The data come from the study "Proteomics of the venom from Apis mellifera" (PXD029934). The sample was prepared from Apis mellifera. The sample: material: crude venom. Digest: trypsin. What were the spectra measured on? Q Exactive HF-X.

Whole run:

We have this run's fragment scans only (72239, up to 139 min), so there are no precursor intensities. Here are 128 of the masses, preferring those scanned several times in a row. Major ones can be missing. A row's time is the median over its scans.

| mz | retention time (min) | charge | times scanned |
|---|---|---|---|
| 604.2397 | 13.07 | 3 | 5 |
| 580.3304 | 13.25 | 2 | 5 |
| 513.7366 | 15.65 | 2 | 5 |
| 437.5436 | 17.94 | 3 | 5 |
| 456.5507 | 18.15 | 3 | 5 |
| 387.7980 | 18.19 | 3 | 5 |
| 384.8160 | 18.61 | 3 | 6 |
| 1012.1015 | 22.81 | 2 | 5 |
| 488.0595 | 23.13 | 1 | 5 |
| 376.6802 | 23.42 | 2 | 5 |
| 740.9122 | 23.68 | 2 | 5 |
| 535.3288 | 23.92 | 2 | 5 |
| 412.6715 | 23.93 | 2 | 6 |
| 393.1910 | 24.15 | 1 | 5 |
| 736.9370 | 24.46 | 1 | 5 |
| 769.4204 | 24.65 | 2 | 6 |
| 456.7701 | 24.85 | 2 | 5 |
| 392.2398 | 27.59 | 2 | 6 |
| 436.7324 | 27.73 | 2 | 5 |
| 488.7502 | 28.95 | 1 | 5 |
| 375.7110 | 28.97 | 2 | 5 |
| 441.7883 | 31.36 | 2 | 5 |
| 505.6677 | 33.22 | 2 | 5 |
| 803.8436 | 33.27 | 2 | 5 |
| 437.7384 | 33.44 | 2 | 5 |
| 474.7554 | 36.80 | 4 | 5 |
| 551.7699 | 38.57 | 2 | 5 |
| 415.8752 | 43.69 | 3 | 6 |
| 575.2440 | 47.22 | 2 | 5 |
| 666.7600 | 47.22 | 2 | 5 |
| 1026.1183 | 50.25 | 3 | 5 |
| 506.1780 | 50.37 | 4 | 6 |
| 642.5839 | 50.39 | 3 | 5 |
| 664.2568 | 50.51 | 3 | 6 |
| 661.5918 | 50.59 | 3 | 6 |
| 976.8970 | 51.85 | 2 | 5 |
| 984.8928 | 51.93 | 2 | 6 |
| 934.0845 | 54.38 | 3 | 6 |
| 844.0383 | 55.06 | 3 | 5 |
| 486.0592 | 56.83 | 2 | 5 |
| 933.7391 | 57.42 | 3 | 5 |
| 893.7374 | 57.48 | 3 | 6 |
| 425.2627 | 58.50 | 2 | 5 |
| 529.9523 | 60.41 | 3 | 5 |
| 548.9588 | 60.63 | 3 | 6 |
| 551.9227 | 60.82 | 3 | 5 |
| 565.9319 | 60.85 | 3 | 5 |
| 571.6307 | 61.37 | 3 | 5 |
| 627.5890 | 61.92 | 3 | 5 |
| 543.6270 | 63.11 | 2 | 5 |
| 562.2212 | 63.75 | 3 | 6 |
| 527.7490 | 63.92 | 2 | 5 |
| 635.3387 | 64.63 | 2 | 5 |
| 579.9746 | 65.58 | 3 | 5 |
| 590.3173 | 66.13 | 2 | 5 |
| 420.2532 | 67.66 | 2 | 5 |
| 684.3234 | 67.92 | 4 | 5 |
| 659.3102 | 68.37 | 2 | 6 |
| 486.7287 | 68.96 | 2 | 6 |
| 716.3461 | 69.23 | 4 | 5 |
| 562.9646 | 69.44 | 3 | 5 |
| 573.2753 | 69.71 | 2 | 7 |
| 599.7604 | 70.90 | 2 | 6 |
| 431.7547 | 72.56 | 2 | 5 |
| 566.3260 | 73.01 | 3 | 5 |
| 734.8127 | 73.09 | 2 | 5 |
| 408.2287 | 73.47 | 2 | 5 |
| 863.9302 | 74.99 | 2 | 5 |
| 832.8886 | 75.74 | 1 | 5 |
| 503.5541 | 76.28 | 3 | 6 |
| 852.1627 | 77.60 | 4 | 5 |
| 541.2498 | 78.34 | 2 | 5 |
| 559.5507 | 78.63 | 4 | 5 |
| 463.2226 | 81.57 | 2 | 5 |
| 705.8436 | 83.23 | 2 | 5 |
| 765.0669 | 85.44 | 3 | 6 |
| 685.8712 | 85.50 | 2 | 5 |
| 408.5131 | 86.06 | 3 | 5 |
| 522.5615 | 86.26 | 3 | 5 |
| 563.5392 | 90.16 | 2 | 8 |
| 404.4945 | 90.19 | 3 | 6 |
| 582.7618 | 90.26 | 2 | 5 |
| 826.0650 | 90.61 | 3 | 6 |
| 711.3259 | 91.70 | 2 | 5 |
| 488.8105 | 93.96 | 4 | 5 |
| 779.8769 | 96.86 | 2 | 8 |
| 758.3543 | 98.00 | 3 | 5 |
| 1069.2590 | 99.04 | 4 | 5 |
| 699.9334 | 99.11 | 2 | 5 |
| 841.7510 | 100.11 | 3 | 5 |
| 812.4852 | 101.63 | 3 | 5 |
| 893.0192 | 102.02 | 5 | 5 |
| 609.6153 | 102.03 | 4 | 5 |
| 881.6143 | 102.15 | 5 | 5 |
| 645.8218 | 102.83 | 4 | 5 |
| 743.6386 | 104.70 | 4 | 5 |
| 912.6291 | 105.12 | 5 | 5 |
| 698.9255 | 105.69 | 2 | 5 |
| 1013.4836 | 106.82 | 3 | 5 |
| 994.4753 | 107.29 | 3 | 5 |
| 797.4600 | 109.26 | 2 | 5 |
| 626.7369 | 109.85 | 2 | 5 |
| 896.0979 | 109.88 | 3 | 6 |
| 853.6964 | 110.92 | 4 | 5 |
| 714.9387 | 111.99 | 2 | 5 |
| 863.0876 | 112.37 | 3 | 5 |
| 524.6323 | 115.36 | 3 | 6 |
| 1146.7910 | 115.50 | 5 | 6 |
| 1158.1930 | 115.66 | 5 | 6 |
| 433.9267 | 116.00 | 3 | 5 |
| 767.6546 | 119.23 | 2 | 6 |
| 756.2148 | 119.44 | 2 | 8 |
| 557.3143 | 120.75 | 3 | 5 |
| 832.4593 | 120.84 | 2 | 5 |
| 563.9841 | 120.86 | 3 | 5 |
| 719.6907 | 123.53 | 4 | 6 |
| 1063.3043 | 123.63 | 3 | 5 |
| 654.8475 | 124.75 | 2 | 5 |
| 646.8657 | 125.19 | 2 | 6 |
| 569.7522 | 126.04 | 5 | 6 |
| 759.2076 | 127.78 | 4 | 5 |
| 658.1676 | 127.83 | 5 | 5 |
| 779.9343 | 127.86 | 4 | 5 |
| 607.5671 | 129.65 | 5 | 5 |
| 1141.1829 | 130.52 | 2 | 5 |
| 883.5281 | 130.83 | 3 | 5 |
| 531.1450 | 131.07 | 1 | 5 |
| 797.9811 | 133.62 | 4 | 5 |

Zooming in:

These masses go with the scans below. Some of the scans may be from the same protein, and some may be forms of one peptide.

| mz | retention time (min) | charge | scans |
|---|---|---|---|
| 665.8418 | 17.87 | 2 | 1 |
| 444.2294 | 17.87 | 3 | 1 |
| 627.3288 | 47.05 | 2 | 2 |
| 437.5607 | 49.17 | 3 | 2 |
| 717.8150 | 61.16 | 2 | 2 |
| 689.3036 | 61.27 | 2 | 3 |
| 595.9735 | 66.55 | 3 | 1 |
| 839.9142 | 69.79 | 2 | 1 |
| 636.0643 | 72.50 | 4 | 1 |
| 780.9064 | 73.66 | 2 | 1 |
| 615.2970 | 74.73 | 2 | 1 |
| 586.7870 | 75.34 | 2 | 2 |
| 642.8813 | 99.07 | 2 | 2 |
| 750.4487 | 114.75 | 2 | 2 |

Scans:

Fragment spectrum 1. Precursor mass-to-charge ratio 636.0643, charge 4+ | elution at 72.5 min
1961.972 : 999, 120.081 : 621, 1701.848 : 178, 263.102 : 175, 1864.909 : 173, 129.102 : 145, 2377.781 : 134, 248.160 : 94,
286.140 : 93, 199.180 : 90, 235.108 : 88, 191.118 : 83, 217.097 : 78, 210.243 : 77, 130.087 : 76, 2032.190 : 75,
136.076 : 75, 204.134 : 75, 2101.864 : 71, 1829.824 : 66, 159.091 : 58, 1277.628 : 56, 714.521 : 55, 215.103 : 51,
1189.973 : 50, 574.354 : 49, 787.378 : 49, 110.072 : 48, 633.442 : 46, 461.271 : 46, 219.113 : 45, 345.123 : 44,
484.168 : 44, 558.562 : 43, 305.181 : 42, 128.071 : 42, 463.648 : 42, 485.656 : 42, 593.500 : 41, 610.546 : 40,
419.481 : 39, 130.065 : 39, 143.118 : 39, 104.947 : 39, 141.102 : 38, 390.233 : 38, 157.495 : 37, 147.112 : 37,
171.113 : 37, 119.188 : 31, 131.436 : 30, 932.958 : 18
Explained peaks: 147.112 is y1; 248.160 is y2; 390.233 is y4; 461.271 is y5; 574.354 is y6; 1701.848 is y15; 1864.909 is y16; 932.958 is y16^2; 1961.972 is y17; 263.102 is b2; 129.102 is y1-18; 130.087 is y1-17; 235.108 is a2; 143.118 is int VA-28; 171.113 is int VA; 191.118 is int AF-28; 215.103 is int DV; 219.113 is int AF; 286.140 is int DVA; 110.072 is immonium H; 120.081 is immonium F; 136.076 is immonium Y
Hits: {"FDVAFPYGEKH[Carbamidomethyl]EQYAQIAAATK": "15%", "FDVAFPYGEK[Carbamidomethyl]HEQYAQIAAATK": "10%", "FDVAFPYGEKHE[Carbamidomethyl]QYAQIAAATK": "10%", "FDVAFPYGE[Carbamidomethyl]KHEQYAQIAAATK": "5%"}
Too few site-determining ions to place the modification firmly.
From: Endoplasmic reticulum resident protein 29 (724341, A0A7M7LSQ8), if the peptide is right

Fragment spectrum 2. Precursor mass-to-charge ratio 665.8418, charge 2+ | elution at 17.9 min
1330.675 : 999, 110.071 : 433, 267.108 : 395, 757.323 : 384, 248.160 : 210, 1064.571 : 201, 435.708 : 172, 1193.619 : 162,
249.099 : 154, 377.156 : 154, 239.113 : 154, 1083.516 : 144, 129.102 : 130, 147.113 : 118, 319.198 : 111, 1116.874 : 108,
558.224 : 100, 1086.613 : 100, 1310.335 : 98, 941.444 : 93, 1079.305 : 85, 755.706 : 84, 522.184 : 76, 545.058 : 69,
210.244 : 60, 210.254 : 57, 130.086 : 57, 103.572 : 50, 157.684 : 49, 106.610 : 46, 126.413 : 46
Explained peaks: 147.113 is y1; 248.160 is y2; 319.198 is y3; 1064.571 is y10; 1193.619 is y11; 267.108 is b2; 558.224 is b4; 757.323 is b6; 435.708 is b7^2; 941.444 is b8; 1083.516 is b10; 129.102 is y1-18; 130.086 is y1-17; 249.099 is b2-18; 377.156 is b3-18; 239.113 is a2; 1330.675 is precursor; 110.071 is immonium H
Hits: {"HEQYAQIAAATK": "99%"}
From: Endoplasmic reticulum resident protein 29 (724341, A0A7M7LSQ8)

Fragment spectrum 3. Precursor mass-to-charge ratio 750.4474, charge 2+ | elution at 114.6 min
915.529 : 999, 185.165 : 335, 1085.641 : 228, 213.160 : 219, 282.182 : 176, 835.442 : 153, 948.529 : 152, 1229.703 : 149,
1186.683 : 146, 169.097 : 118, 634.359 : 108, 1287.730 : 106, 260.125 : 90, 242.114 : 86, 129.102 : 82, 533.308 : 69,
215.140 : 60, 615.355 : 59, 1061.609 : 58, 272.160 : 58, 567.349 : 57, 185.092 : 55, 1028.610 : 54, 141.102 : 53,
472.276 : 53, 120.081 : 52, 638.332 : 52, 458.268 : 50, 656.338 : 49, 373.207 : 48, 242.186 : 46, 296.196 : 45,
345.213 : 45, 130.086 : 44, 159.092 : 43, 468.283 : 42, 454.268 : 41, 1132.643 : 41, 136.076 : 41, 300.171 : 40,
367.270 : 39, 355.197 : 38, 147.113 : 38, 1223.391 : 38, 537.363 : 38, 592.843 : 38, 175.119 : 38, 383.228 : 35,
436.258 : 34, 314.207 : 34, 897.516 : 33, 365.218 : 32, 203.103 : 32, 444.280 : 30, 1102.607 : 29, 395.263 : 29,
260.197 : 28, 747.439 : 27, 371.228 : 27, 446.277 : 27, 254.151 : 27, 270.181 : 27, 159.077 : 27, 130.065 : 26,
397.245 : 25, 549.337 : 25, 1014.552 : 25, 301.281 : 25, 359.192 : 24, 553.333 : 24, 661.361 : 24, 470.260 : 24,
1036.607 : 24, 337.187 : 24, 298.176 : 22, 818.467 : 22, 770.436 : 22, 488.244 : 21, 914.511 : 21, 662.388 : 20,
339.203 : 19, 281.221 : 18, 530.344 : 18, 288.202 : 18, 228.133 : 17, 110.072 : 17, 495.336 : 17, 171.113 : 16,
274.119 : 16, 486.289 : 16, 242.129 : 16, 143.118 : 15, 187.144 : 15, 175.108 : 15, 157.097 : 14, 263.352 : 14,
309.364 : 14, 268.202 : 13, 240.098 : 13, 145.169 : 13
Explained peaks: 147.113 is y1; 260.197 is y2; 446.277 is y3; 533.308 is y4; 634.359 is y5; 747.439 is y6; 915.529 is y8; 458.268 is y8^2; 1028.610 is y9; 1085.641 is y10; 1186.683 is y11; 1287.730 is y12; 213.160 is b2; 314.207 is b3; 472.276 is b5; 129.102 is y1-18; 130.086 is y1-17; 242.186 is y2-18; 897.516 is y8-18; 296.196 is b3-18; 397.245 is b4-18; 454.268 is b5-18; 567.349 is b6-18; 1036.607 is b11-18; 185.165 is a2; 444.280 is a5; 141.102 is int PA-28; 143.118 is int GL-28; 159.077 is int TG; 169.097 is int PA; 171.113 is int GL; 175.108 is int TT-28; 185.092 is int TT-18; 187.144 is int LT-28; 203.103 is int TT; 215.140 is int LT; 242.114 is int TTG-18; 254.151 is int TGL-18; 260.125 is int TTG; 272.160 is int TGL; 274.119 is int SW; 282.182 is int LPA; 300.171 is int WI; 339.203 is int GLPA; 373.207 is int LTTG; 383.228 is int PALT; 395.263 is int LPAL; 470.260 is int PALTS; 656.338 is int PALTSW; 159.092 is immonium W
Hits: {"VLTTGLPALTSWIK": "75%"}

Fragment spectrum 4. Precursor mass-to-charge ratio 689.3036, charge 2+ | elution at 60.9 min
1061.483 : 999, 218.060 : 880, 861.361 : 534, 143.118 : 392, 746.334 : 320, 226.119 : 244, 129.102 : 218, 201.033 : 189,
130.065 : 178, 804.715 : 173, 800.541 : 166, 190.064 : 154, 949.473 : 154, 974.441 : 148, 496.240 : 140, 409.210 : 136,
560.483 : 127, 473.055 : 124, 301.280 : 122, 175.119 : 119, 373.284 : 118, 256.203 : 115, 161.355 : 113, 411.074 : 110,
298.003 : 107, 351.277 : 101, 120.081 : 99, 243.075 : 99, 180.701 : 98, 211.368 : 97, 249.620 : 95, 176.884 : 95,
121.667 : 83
Explained peaks: 409.210 is y3; 496.240 is y4; 746.334 is y6; 861.361 is y7; 974.441 is y8; 1061.483 is y9; 218.060 is b2; 129.102 is y1-18; 190.064 is a2; 120.081 is immonium F
Hits: {"GC[Carbamidomethyl]VSLDSYSFDK": "99%"}
From: Endoplasmic reticulum resident protein 29 (724341, A0A7M7LSQ8)

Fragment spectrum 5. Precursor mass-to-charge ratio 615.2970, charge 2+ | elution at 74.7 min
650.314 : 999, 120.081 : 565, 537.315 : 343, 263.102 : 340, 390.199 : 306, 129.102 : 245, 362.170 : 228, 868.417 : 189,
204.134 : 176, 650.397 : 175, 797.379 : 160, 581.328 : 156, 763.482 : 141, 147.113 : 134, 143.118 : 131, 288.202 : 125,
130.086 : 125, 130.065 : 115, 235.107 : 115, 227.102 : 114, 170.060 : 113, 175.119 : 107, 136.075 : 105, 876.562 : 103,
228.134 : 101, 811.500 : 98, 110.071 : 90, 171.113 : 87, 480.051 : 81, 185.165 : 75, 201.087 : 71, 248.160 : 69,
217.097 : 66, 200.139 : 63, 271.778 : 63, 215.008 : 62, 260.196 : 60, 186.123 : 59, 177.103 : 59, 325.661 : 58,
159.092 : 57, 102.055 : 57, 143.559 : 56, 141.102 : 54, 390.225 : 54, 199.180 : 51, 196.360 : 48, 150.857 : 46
Explained peaks: 147.113 is y1; 390.199 is y3; 650.314 is y5; 325.661 is y5^2; 797.379 is y6; 868.417 is y7; 263.102 is b2; 362.170 is b3; 129.102 is y1-18; 130.086 is y1-17; 235.107 is a2; 143.118 is int VA-28; 171.113 is int VA; 120.081 is immonium F; 136.075 is immonium Y
Hits: {"FDVAFPYGE[Carbamidomethyl]K": "70%"}
From: Endoplasmic reticulum resident protein 29 (724341, A0A7M7LSQ8), if the peptide is right

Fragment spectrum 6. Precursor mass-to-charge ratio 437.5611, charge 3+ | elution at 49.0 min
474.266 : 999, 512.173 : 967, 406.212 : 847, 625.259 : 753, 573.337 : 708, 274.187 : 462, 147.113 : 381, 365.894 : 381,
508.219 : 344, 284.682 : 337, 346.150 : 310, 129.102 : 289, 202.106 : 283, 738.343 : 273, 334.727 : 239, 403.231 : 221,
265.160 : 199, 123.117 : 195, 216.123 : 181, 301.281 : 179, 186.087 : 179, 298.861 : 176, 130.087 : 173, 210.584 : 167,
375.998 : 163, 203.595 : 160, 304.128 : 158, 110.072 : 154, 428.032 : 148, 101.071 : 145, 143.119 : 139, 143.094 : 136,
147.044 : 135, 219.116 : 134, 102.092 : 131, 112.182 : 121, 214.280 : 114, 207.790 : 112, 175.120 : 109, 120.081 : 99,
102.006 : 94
Explained peaks: 175.120 is y1; 274.187 is y2; 403.231 is y3; 474.266 is y4; 573.337 is y5; 512.173 is b4; 625.259 is b5; 738.343 is b6; 304.128 is b5-18^2; 110.072 is immonium H
Hits: {"DSH[Carbamidomethyl]DLLVAEVR": "30%", "DSHD[Carbamidomethyl]LLVAEVR": "15%", "[Carbamidomethyl]-DSHDLLVAEVR": "15%", "D[Carbamidomethyl]SHDLLVAEVR": "10%"}
Too few site-determining ions to place the modification firmly.
From: Endoplasmic reticulum resident protein 29 (724341, A0A7M7LSQ8), if the peptide is right

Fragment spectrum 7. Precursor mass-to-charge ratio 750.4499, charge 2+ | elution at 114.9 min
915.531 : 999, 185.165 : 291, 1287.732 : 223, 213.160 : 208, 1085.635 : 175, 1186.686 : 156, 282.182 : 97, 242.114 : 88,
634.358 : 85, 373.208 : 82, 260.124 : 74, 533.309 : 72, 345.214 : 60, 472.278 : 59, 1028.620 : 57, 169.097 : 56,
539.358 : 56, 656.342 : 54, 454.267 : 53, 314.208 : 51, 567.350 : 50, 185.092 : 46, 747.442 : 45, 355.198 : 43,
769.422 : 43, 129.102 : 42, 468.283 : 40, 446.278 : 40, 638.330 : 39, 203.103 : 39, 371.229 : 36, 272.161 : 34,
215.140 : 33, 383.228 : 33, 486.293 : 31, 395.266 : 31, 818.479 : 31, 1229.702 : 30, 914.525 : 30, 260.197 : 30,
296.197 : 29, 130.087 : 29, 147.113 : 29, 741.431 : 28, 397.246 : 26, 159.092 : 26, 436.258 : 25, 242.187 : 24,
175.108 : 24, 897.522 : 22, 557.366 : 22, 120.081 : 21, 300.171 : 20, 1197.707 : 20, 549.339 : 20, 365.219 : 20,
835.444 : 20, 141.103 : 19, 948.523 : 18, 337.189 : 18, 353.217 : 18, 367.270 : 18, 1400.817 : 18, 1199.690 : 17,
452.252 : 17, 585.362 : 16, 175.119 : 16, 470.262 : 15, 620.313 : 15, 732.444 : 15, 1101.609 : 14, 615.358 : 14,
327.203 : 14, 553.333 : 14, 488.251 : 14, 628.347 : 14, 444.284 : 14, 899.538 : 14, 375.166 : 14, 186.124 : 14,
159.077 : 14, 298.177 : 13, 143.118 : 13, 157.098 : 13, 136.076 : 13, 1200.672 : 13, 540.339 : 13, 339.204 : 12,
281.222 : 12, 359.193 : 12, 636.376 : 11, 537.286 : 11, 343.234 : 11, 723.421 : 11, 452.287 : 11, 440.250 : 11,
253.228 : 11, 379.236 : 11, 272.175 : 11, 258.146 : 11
Explained peaks: 147.113 is y1; 260.197 is y2; 446.278 is y3; 533.309 is y4; 634.358 is y5; 747.442 is y6; 818.479 is y7; 915.531 is y8; 1028.620 is y9; 1085.635 is y10; 1186.686 is y11; 1287.732 is y12; 1400.817 is y13; 213.160 is b2; 314.208 is b3; 472.278 is b5; 585.362 is b6; 129.102 is y1-18; 130.087 is y1-17; 242.187 is y2-18; 897.522 is y8-18; 296.197 is b3-18; 397.246 is b4-18; 454.267 is b5-18; 567.350 is b6-18; 185.165 is a2; 444.284 is a5; 557.366 is a6; 141.103 is int PA-28; 159.077 is int TG; 169.097 is int PA; 175.108 is int TT-28; 185.092 is int TT-18; 203.103 is int TT; 215.140 is int LT; 242.114 is int TTG-18; 260.124 is int TTG; 272.161 is int TGL; 272.175 is int WI-28; 282.182 is int LPA; 300.171 is int WI; 339.204 is int GLPA; 373.208 is int LTTG; 375.166 is int TSW; 383.228 is int PALT; 395.266 is int LPAL; 470.262 is int PALTS; 488.251 is int LTSW; 656.342 is int PALTSW; 159.092 is immonium W
Hits: {"VLTTGLPALTSWIK": "75%"}

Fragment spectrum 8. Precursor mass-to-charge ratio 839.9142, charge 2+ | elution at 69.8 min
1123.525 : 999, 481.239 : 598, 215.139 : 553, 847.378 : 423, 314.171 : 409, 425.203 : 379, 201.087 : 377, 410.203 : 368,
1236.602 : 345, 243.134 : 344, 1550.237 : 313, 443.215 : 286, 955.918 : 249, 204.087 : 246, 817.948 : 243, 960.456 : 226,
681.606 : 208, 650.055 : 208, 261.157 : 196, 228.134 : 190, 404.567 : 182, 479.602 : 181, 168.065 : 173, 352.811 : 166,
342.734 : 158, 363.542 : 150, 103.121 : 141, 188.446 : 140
Explained peaks: 261.157 is y2; 847.378 is y7; 960.456 is y8; 1123.525 is y9; 1236.602 is y10; 243.134 is b2; 314.171 is b3; 443.215 is b4; 425.203 is b4-18; 215.139 is a2; 201.087 is int AE
Hits: {"EIAEIYLDENEVNK": "99%"}
From: OBP21 (551935, A0A8U0WQH9)

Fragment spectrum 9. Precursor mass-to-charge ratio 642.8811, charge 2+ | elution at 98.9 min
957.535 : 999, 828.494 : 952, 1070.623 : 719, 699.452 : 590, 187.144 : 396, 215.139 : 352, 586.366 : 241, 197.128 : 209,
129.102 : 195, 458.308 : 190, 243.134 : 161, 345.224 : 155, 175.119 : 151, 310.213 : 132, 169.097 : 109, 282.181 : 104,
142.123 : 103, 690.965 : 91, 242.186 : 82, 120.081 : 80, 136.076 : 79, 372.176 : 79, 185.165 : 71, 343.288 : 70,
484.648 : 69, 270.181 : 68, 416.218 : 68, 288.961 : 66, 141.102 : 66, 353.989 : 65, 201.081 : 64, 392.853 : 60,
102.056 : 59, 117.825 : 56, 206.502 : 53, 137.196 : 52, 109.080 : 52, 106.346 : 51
Explained peaks: 175.119 is y1; 345.224 is y3; 458.308 is y4; 586.366 is y5; 699.452 is y6; 828.494 is y7; 957.535 is y8; 1070.623 is y9; 215.139 is b2; 197.128 is b2-18; 310.213 is b3-18; 187.144 is a2; 243.134 is int LE; 372.176 is int LEE; 102.056 is immonium E
Hits: {"LTLEELQIGLR": "99%"}
From: OBP21 (551935, A0A8U0WQH9)

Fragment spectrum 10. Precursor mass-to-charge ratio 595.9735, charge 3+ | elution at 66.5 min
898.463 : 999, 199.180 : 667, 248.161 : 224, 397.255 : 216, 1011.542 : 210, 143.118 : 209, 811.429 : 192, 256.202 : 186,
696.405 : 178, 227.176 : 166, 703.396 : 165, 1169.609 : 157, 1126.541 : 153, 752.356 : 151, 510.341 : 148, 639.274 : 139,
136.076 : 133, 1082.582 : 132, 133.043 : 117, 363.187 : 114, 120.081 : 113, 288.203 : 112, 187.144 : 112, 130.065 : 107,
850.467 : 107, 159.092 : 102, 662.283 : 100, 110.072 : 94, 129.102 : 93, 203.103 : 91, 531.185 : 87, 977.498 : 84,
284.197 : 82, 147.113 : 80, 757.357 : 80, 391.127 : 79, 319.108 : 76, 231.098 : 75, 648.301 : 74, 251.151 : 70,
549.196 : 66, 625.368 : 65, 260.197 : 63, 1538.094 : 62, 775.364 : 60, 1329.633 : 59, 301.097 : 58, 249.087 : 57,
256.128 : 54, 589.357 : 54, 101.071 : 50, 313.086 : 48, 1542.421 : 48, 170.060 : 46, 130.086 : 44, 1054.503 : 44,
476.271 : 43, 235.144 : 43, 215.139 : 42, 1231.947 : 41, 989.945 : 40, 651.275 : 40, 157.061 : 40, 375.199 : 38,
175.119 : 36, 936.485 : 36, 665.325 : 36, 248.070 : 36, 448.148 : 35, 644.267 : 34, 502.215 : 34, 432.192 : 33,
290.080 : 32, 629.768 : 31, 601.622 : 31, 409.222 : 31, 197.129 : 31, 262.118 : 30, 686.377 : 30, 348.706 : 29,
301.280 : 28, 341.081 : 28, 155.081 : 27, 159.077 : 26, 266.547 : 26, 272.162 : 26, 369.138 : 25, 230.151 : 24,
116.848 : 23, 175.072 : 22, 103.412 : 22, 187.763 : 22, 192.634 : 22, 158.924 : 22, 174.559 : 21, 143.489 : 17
Explained peaks: 147.113 is y1; 260.197 is y2; 397.255 is y3; 510.341 is y4; 625.368 is y5; 696.405 is y6; 348.706 is y6^2; 811.429 is y7; 898.463 is y8; 1011.542 is y9; 1082.582 is y10; 1169.609 is y11; 1329.633 is y12; 665.325 is y12^2; 227.176 is b2; 775.364 is b7; 129.102 is y1-18; 130.086 is y1-17; 757.357 is b7-18; 199.180 is a2; 159.077 is int SA; 187.144 is int IT-28; 197.129 is int IT-18; 203.103 is int TE-28; 215.139 is int IT; 231.098 is int TE; 248.070 is int C[Carbamidomethyl]S; 251.151 is int IH; 272.162 is int SAI; 290.080 is int EC[Carbamidomethyl]; 301.097 is int C[Carbamidomethyl]SA-18; 319.108 is int C[Carbamidomethyl]SA; 391.127 is int TEC[Carbamidomethyl]; 432.192 is int C[Carbamidomethyl]SAI; 448.148 is int EC[Carbamidomethyl]SA; 110.072 is immonium H; 133.043 is immonium C(cam)
Hits: {"LITEC[Carbamidomethyl]SAISDADIHLK": "99%"}
From: OBP21 (551935, A0A8U0WQH9)

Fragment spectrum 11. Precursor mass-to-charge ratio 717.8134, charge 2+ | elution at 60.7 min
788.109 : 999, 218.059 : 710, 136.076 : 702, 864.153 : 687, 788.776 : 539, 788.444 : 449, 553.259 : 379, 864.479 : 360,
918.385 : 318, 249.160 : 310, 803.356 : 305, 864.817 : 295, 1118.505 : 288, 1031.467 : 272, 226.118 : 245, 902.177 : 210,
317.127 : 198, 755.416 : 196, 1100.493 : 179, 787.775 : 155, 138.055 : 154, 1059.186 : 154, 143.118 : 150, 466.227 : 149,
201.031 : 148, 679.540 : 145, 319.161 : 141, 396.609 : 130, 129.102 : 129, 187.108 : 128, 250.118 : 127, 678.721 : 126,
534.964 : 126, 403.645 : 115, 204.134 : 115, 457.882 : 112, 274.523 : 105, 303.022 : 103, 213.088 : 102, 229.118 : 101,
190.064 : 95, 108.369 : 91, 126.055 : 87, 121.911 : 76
Compared with scan 4, the neutral mass is about 57.02 Da heavier. Shared peaks include scan 4's b2. Shifted by that mass: that scan's y3 to 466.227, y4 to 553.259, y6 to 803.356, y7 to 918.385, y8 to 1031.467.
Explained peaks: 204.134 is y1; 319.161 is y2; 466.227 is y3; 553.259 is y4; 803.356 is y6; 918.385 is y7; 1031.467 is y8; 1118.505 is y9; 218.059 is b2; 317.127 is b3; 187.108 is y1-17; 1100.493 is y9-18; 190.064 is a2; 136.076 is immonium Y
Hits: {"GC[Carbamidomethyl]VSLDSYSFDK[Carbamidomethyl]": "60%", "GC[Carbamidomethyl]VSLDSYSFD[Carbamidomethyl]K": "10%"}
Too few site-determining ions to place the modification firmly.
From: Endoplasmic reticulum resident protein 29 (724341, A0A7M7LSQ8), if the peptide is right

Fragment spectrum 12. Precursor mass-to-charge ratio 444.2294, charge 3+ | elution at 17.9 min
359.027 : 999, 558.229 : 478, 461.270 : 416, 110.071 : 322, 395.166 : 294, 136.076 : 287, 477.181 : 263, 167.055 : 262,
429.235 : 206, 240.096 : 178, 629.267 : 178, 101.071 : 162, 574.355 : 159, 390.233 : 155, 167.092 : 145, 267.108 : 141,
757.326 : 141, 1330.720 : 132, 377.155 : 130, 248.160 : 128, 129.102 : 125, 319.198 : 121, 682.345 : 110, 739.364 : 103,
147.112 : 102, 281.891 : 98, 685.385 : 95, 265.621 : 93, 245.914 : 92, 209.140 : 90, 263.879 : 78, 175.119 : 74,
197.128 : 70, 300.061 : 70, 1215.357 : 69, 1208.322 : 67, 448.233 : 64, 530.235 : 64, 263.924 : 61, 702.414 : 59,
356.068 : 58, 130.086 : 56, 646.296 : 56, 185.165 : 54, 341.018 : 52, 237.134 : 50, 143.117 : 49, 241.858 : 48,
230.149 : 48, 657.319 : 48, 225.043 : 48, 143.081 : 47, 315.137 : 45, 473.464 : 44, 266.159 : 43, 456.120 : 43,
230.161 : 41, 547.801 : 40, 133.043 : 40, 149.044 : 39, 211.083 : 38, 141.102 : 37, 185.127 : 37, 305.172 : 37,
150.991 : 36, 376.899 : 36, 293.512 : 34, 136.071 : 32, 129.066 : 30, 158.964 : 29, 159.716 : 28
The same neutral mass as scan 2, at another charge and at about the same time. The peaks in common include scan 2's b2, b4, b6, y1, y2 and y3.
Explained peaks: 147.112 is y1; 248.160 is y2; 319.198 is y3; 390.233 is y4; 461.270 is y5; 574.355 is y6; 702.414 is y7; 267.108 is b2; 395.166 is b3; 558.229 is b4; 629.267 is b5; 315.137 is b5^2; 757.326 is b6; 129.102 is y1-18; 130.086 is y1-17; 230.149 is y2-18; 685.385 is y7-17; 377.155 is b3-18; 530.235 is a4; 143.081 is int AA; 185.127 is int IA; 101.071 is immonium Q; 110.071 is immonium H; 136.076 is immonium Y
Hits: {"HEQYAQIAAATK": "99%"}
From: Endoplasmic reticulum resident protein 29 (724341, A0A7M7LSQ8)

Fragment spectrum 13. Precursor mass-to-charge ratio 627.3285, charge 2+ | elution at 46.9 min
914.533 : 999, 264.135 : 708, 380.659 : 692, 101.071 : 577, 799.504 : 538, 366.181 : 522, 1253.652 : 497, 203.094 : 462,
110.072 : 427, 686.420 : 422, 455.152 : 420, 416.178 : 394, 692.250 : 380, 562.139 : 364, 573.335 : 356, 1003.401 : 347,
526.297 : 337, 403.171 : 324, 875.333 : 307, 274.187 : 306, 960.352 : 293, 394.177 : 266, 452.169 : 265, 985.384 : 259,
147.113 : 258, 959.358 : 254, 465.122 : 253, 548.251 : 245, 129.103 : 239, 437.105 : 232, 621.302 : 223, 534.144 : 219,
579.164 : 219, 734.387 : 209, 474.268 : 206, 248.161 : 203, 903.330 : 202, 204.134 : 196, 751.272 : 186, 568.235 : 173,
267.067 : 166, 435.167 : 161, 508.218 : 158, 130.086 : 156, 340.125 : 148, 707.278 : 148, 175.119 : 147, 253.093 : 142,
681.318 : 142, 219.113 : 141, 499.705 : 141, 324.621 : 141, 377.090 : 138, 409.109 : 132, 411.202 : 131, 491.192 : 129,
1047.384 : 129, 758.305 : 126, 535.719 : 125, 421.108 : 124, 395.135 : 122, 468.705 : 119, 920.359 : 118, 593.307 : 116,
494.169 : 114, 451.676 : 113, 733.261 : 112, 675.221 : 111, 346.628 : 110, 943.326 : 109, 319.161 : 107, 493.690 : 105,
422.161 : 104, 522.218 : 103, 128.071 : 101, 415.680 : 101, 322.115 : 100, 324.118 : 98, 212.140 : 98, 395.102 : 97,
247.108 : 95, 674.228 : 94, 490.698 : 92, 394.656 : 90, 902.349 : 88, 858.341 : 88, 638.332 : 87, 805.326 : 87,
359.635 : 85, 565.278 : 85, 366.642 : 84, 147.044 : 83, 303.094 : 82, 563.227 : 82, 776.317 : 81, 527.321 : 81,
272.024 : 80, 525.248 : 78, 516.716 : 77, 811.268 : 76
Explained peaks: 175.119 is y1; 274.187 is y2; 474.268 is y4; 573.335 is y5; 686.420 is y6; 799.504 is y7; 914.533 is y8; 526.297 is y9^2; 340.125 is b3; 455.152 is b4; 568.235 is b5; 681.318 is b6; 322.115 is b3-18; 1253.652 is precursor; 110.072 is immonium H
Hits: {"DSHDLLVAEVR": "99%"}
From: Endoplasmic reticulum resident protein 29 (724341, A0A7M7LSQ8)

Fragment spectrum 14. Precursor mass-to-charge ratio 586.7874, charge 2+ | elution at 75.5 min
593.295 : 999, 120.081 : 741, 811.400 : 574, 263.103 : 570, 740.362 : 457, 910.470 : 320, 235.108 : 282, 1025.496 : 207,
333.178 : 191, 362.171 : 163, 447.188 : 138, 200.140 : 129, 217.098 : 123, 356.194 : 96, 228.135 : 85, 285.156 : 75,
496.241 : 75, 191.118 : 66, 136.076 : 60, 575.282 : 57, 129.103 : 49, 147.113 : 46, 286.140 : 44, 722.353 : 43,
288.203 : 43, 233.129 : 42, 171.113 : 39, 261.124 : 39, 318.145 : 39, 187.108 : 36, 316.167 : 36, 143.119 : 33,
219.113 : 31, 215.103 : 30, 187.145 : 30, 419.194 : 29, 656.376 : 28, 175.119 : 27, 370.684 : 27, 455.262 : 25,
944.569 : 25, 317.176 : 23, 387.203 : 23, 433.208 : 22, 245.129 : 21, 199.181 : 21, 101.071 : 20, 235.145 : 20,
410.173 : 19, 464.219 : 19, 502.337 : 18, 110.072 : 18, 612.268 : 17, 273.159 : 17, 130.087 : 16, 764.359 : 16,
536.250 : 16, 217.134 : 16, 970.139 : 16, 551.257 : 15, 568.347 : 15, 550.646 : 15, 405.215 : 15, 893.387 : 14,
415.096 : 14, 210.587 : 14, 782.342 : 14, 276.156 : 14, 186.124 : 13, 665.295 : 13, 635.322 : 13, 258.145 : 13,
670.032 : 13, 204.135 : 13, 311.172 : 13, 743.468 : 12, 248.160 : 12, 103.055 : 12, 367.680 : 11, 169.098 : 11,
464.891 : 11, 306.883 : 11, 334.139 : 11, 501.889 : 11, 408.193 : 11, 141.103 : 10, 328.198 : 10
Explained peaks: 147.113 is y1; 276.156 is y2; 333.178 is y3; 496.241 is y4; 593.295 is y5; 740.362 is y6; 370.684 is y6^2; 811.400 is y7; 910.470 is y8; 1025.496 is y9; 263.103 is b2; 362.171 is b3; 433.208 is b4; 129.103 is y1-18; 130.087 is y1-17; 258.145 is y2-18; 575.282 is y5-18; 722.353 is y6-18; 235.108 is a2; 405.215 is a4; 143.119 is int VA-28; 171.113 is int VA; 187.108 is int DV-28; 191.118 is int AF-28; 215.103 is int DV; 217.134 is int FP-28; 219.113 is int AF; 233.129 is int PY-28; 245.129 is int FP; 261.124 is int PY; 286.140 is int DVA; 316.167 is int AFP; 318.145 is int PYG; 408.193 is int FPY; 447.188 is int PYGE; 120.081 is immonium F; 136.076 is immonium Y
Hits: {"FDVAFPYGEK": "99%"}
From: Endoplasmic reticulum resident protein 29 (724341, A0A7M7LSQ8)

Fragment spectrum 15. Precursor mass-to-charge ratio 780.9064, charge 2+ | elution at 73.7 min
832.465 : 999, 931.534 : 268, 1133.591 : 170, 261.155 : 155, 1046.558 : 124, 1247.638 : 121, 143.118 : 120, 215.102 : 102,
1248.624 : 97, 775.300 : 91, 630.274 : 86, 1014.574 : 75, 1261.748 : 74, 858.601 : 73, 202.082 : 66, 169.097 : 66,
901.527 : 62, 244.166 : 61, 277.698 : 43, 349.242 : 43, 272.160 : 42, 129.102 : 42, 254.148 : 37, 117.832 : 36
Explained peaks: 832.465 is y7; 931.534 is y8; 1046.558 is y9; 1133.591 is y10; 1247.638 is y11; 215.102 is b2; 630.274 is b6; 202.082 is int NS
Hits: {"VDVNSDVPYVNIAR": "90%"}
From: Lactosylceramide 4-alpha-galactosyltransferase isoform X1 (727510, A0A7M7LQ57)

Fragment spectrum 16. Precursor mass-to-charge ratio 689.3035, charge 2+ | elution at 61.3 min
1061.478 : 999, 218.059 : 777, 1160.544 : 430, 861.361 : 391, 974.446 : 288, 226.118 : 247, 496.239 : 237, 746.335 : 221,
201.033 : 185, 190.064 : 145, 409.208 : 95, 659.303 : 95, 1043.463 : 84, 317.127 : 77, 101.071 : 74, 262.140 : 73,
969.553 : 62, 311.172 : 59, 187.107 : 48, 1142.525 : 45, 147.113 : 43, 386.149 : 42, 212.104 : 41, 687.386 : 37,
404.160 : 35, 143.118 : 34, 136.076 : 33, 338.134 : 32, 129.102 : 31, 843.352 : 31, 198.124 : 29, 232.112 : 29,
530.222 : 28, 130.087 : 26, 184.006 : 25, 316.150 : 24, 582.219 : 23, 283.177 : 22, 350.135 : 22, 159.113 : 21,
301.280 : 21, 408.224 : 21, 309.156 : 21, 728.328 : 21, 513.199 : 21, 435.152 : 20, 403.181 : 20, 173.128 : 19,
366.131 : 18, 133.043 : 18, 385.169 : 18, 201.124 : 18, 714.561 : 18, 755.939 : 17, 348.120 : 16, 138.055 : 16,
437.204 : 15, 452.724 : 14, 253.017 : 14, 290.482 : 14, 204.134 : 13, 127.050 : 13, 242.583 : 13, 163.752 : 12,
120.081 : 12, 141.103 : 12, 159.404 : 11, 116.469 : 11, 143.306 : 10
The same precursor as scan 4 and at about the same time. Shared peaks include that scan's b2, y3, y4, y6, y7, y8 and y9.
Explained peaks: 147.113 is y1; 262.140 is y2; 409.208 is y3; 496.239 is y4; 659.303 is y5; 746.335 is y6; 861.361 is y7; 974.446 is y8; 1061.478 is y9; 1160.544 is y10; 218.059 is b2; 317.127 is b3; 404.160 is b4; 129.102 is y1-18; 130.087 is y1-17; 728.328 is y6-18; 843.352 is y7-18; 1043.463 is y9-18; 386.149 is b4-18; 190.064 is a2; 159.113 is int VS-28; 173.128 is int SL-28; 187.107 is int VS; 201.124 is int SL; 316.150 is int SLD; 338.134 is int SYS; 348.120 is int DSY-18; 350.135 is int SFD; 366.131 is int DSY; 403.181 is int SLDS; 513.199 is int YSFD; 120.081 is immonium F; 133.043 is immonium C(cam); 136.076 is immonium Y
Hits: {"GC[Carbamidomethyl]VSLDSYSFDK": "99%"}
From: Endoplasmic reticulum resident protein 29 (724341, A0A7M7LSQ8)

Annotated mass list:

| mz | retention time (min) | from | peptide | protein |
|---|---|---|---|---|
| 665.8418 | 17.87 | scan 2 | HEQYAQIAAATK | Endoplasmic reticulum resident protein 29 (A0A7M7LSQ8) |
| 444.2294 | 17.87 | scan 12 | HEQYAQIAAATK | Endoplasmic reticulum resident protein 29 (A0A7M7LSQ8) |
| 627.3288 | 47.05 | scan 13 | DSHDLLVAEVR | Endoplasmic reticulum resident protein 29 (A0A7M7LSQ8) |
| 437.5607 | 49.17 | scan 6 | DSH[Carbamidomethyl]DLLVAEVR (only a guess) | Endoplasmic reticulum resident protein 29 (A0A7M7LSQ8), if the peptide is right |
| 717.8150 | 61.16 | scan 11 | GC[Carbamidomethyl]VSLDSYSFDK[Carbamidomethyl] (uncertain) | Endoplasmic reticulum resident protein 29 (A0A7M7LSQ8), if the peptide is right |
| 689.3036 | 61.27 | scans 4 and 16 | GC[Carbamidomethyl]VSLDSYSFDK | Endoplasmic reticulum resident protein 29 (A0A7M7LSQ8) |
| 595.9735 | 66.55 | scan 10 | LITEC[Carbamidomethyl]SAISDADIHLK | OBP21 (A0A8U0WQH9) |
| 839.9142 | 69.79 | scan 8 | EIAEIYLDENEVNK | OBP21 (A0A8U0WQH9) |
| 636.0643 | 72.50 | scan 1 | FDVAFPYGEKH[Carbamidomethyl]EQYAQIAAATK (only a guess) | Endoplasmic reticulum resident protein 29 (A0A7M7LSQ8), if the peptide is right |
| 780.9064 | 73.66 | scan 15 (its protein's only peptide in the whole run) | VDVNSDVPYVNIAR | Lactosylceramide 4-alpha-galactosyltransferase isoform X1 (A0A7M7LQ57) (rests on one peptide) |
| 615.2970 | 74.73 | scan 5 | FDVAFPYGE[Carbamidomethyl]K (uncertain) | Endoplasmic reticulum resident protein 29 (A0A7M7LSQ8), if the peptide is right |
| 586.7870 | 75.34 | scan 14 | FDVAFPYGEK | Endoplasmic reticulum resident protein 29 (A0A7M7LSQ8) |
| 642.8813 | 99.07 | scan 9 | LTLEELQIGLR | OBP21 (A0A8U0WQH9) |
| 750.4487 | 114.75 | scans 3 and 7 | VLTTGLPALTSWIK (uncertain) | - |

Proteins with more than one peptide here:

- Scans 2, 4, 12, 13, 14 and 16: 4 peptides of Endoplasmic reticulum resident protein 29 (724341, A0A7M7LSQ8). These scans cover residues 21-32 and 44-76 of its 243 residues. Scans 1, 5, 6 and 11 may belong here too.
- Scans 8, 9 and 10: 3 peptides of OBP21 (551935, A0A8U0WQH9). These scans cover residues 17-27 and 86-115 of its 135 residues.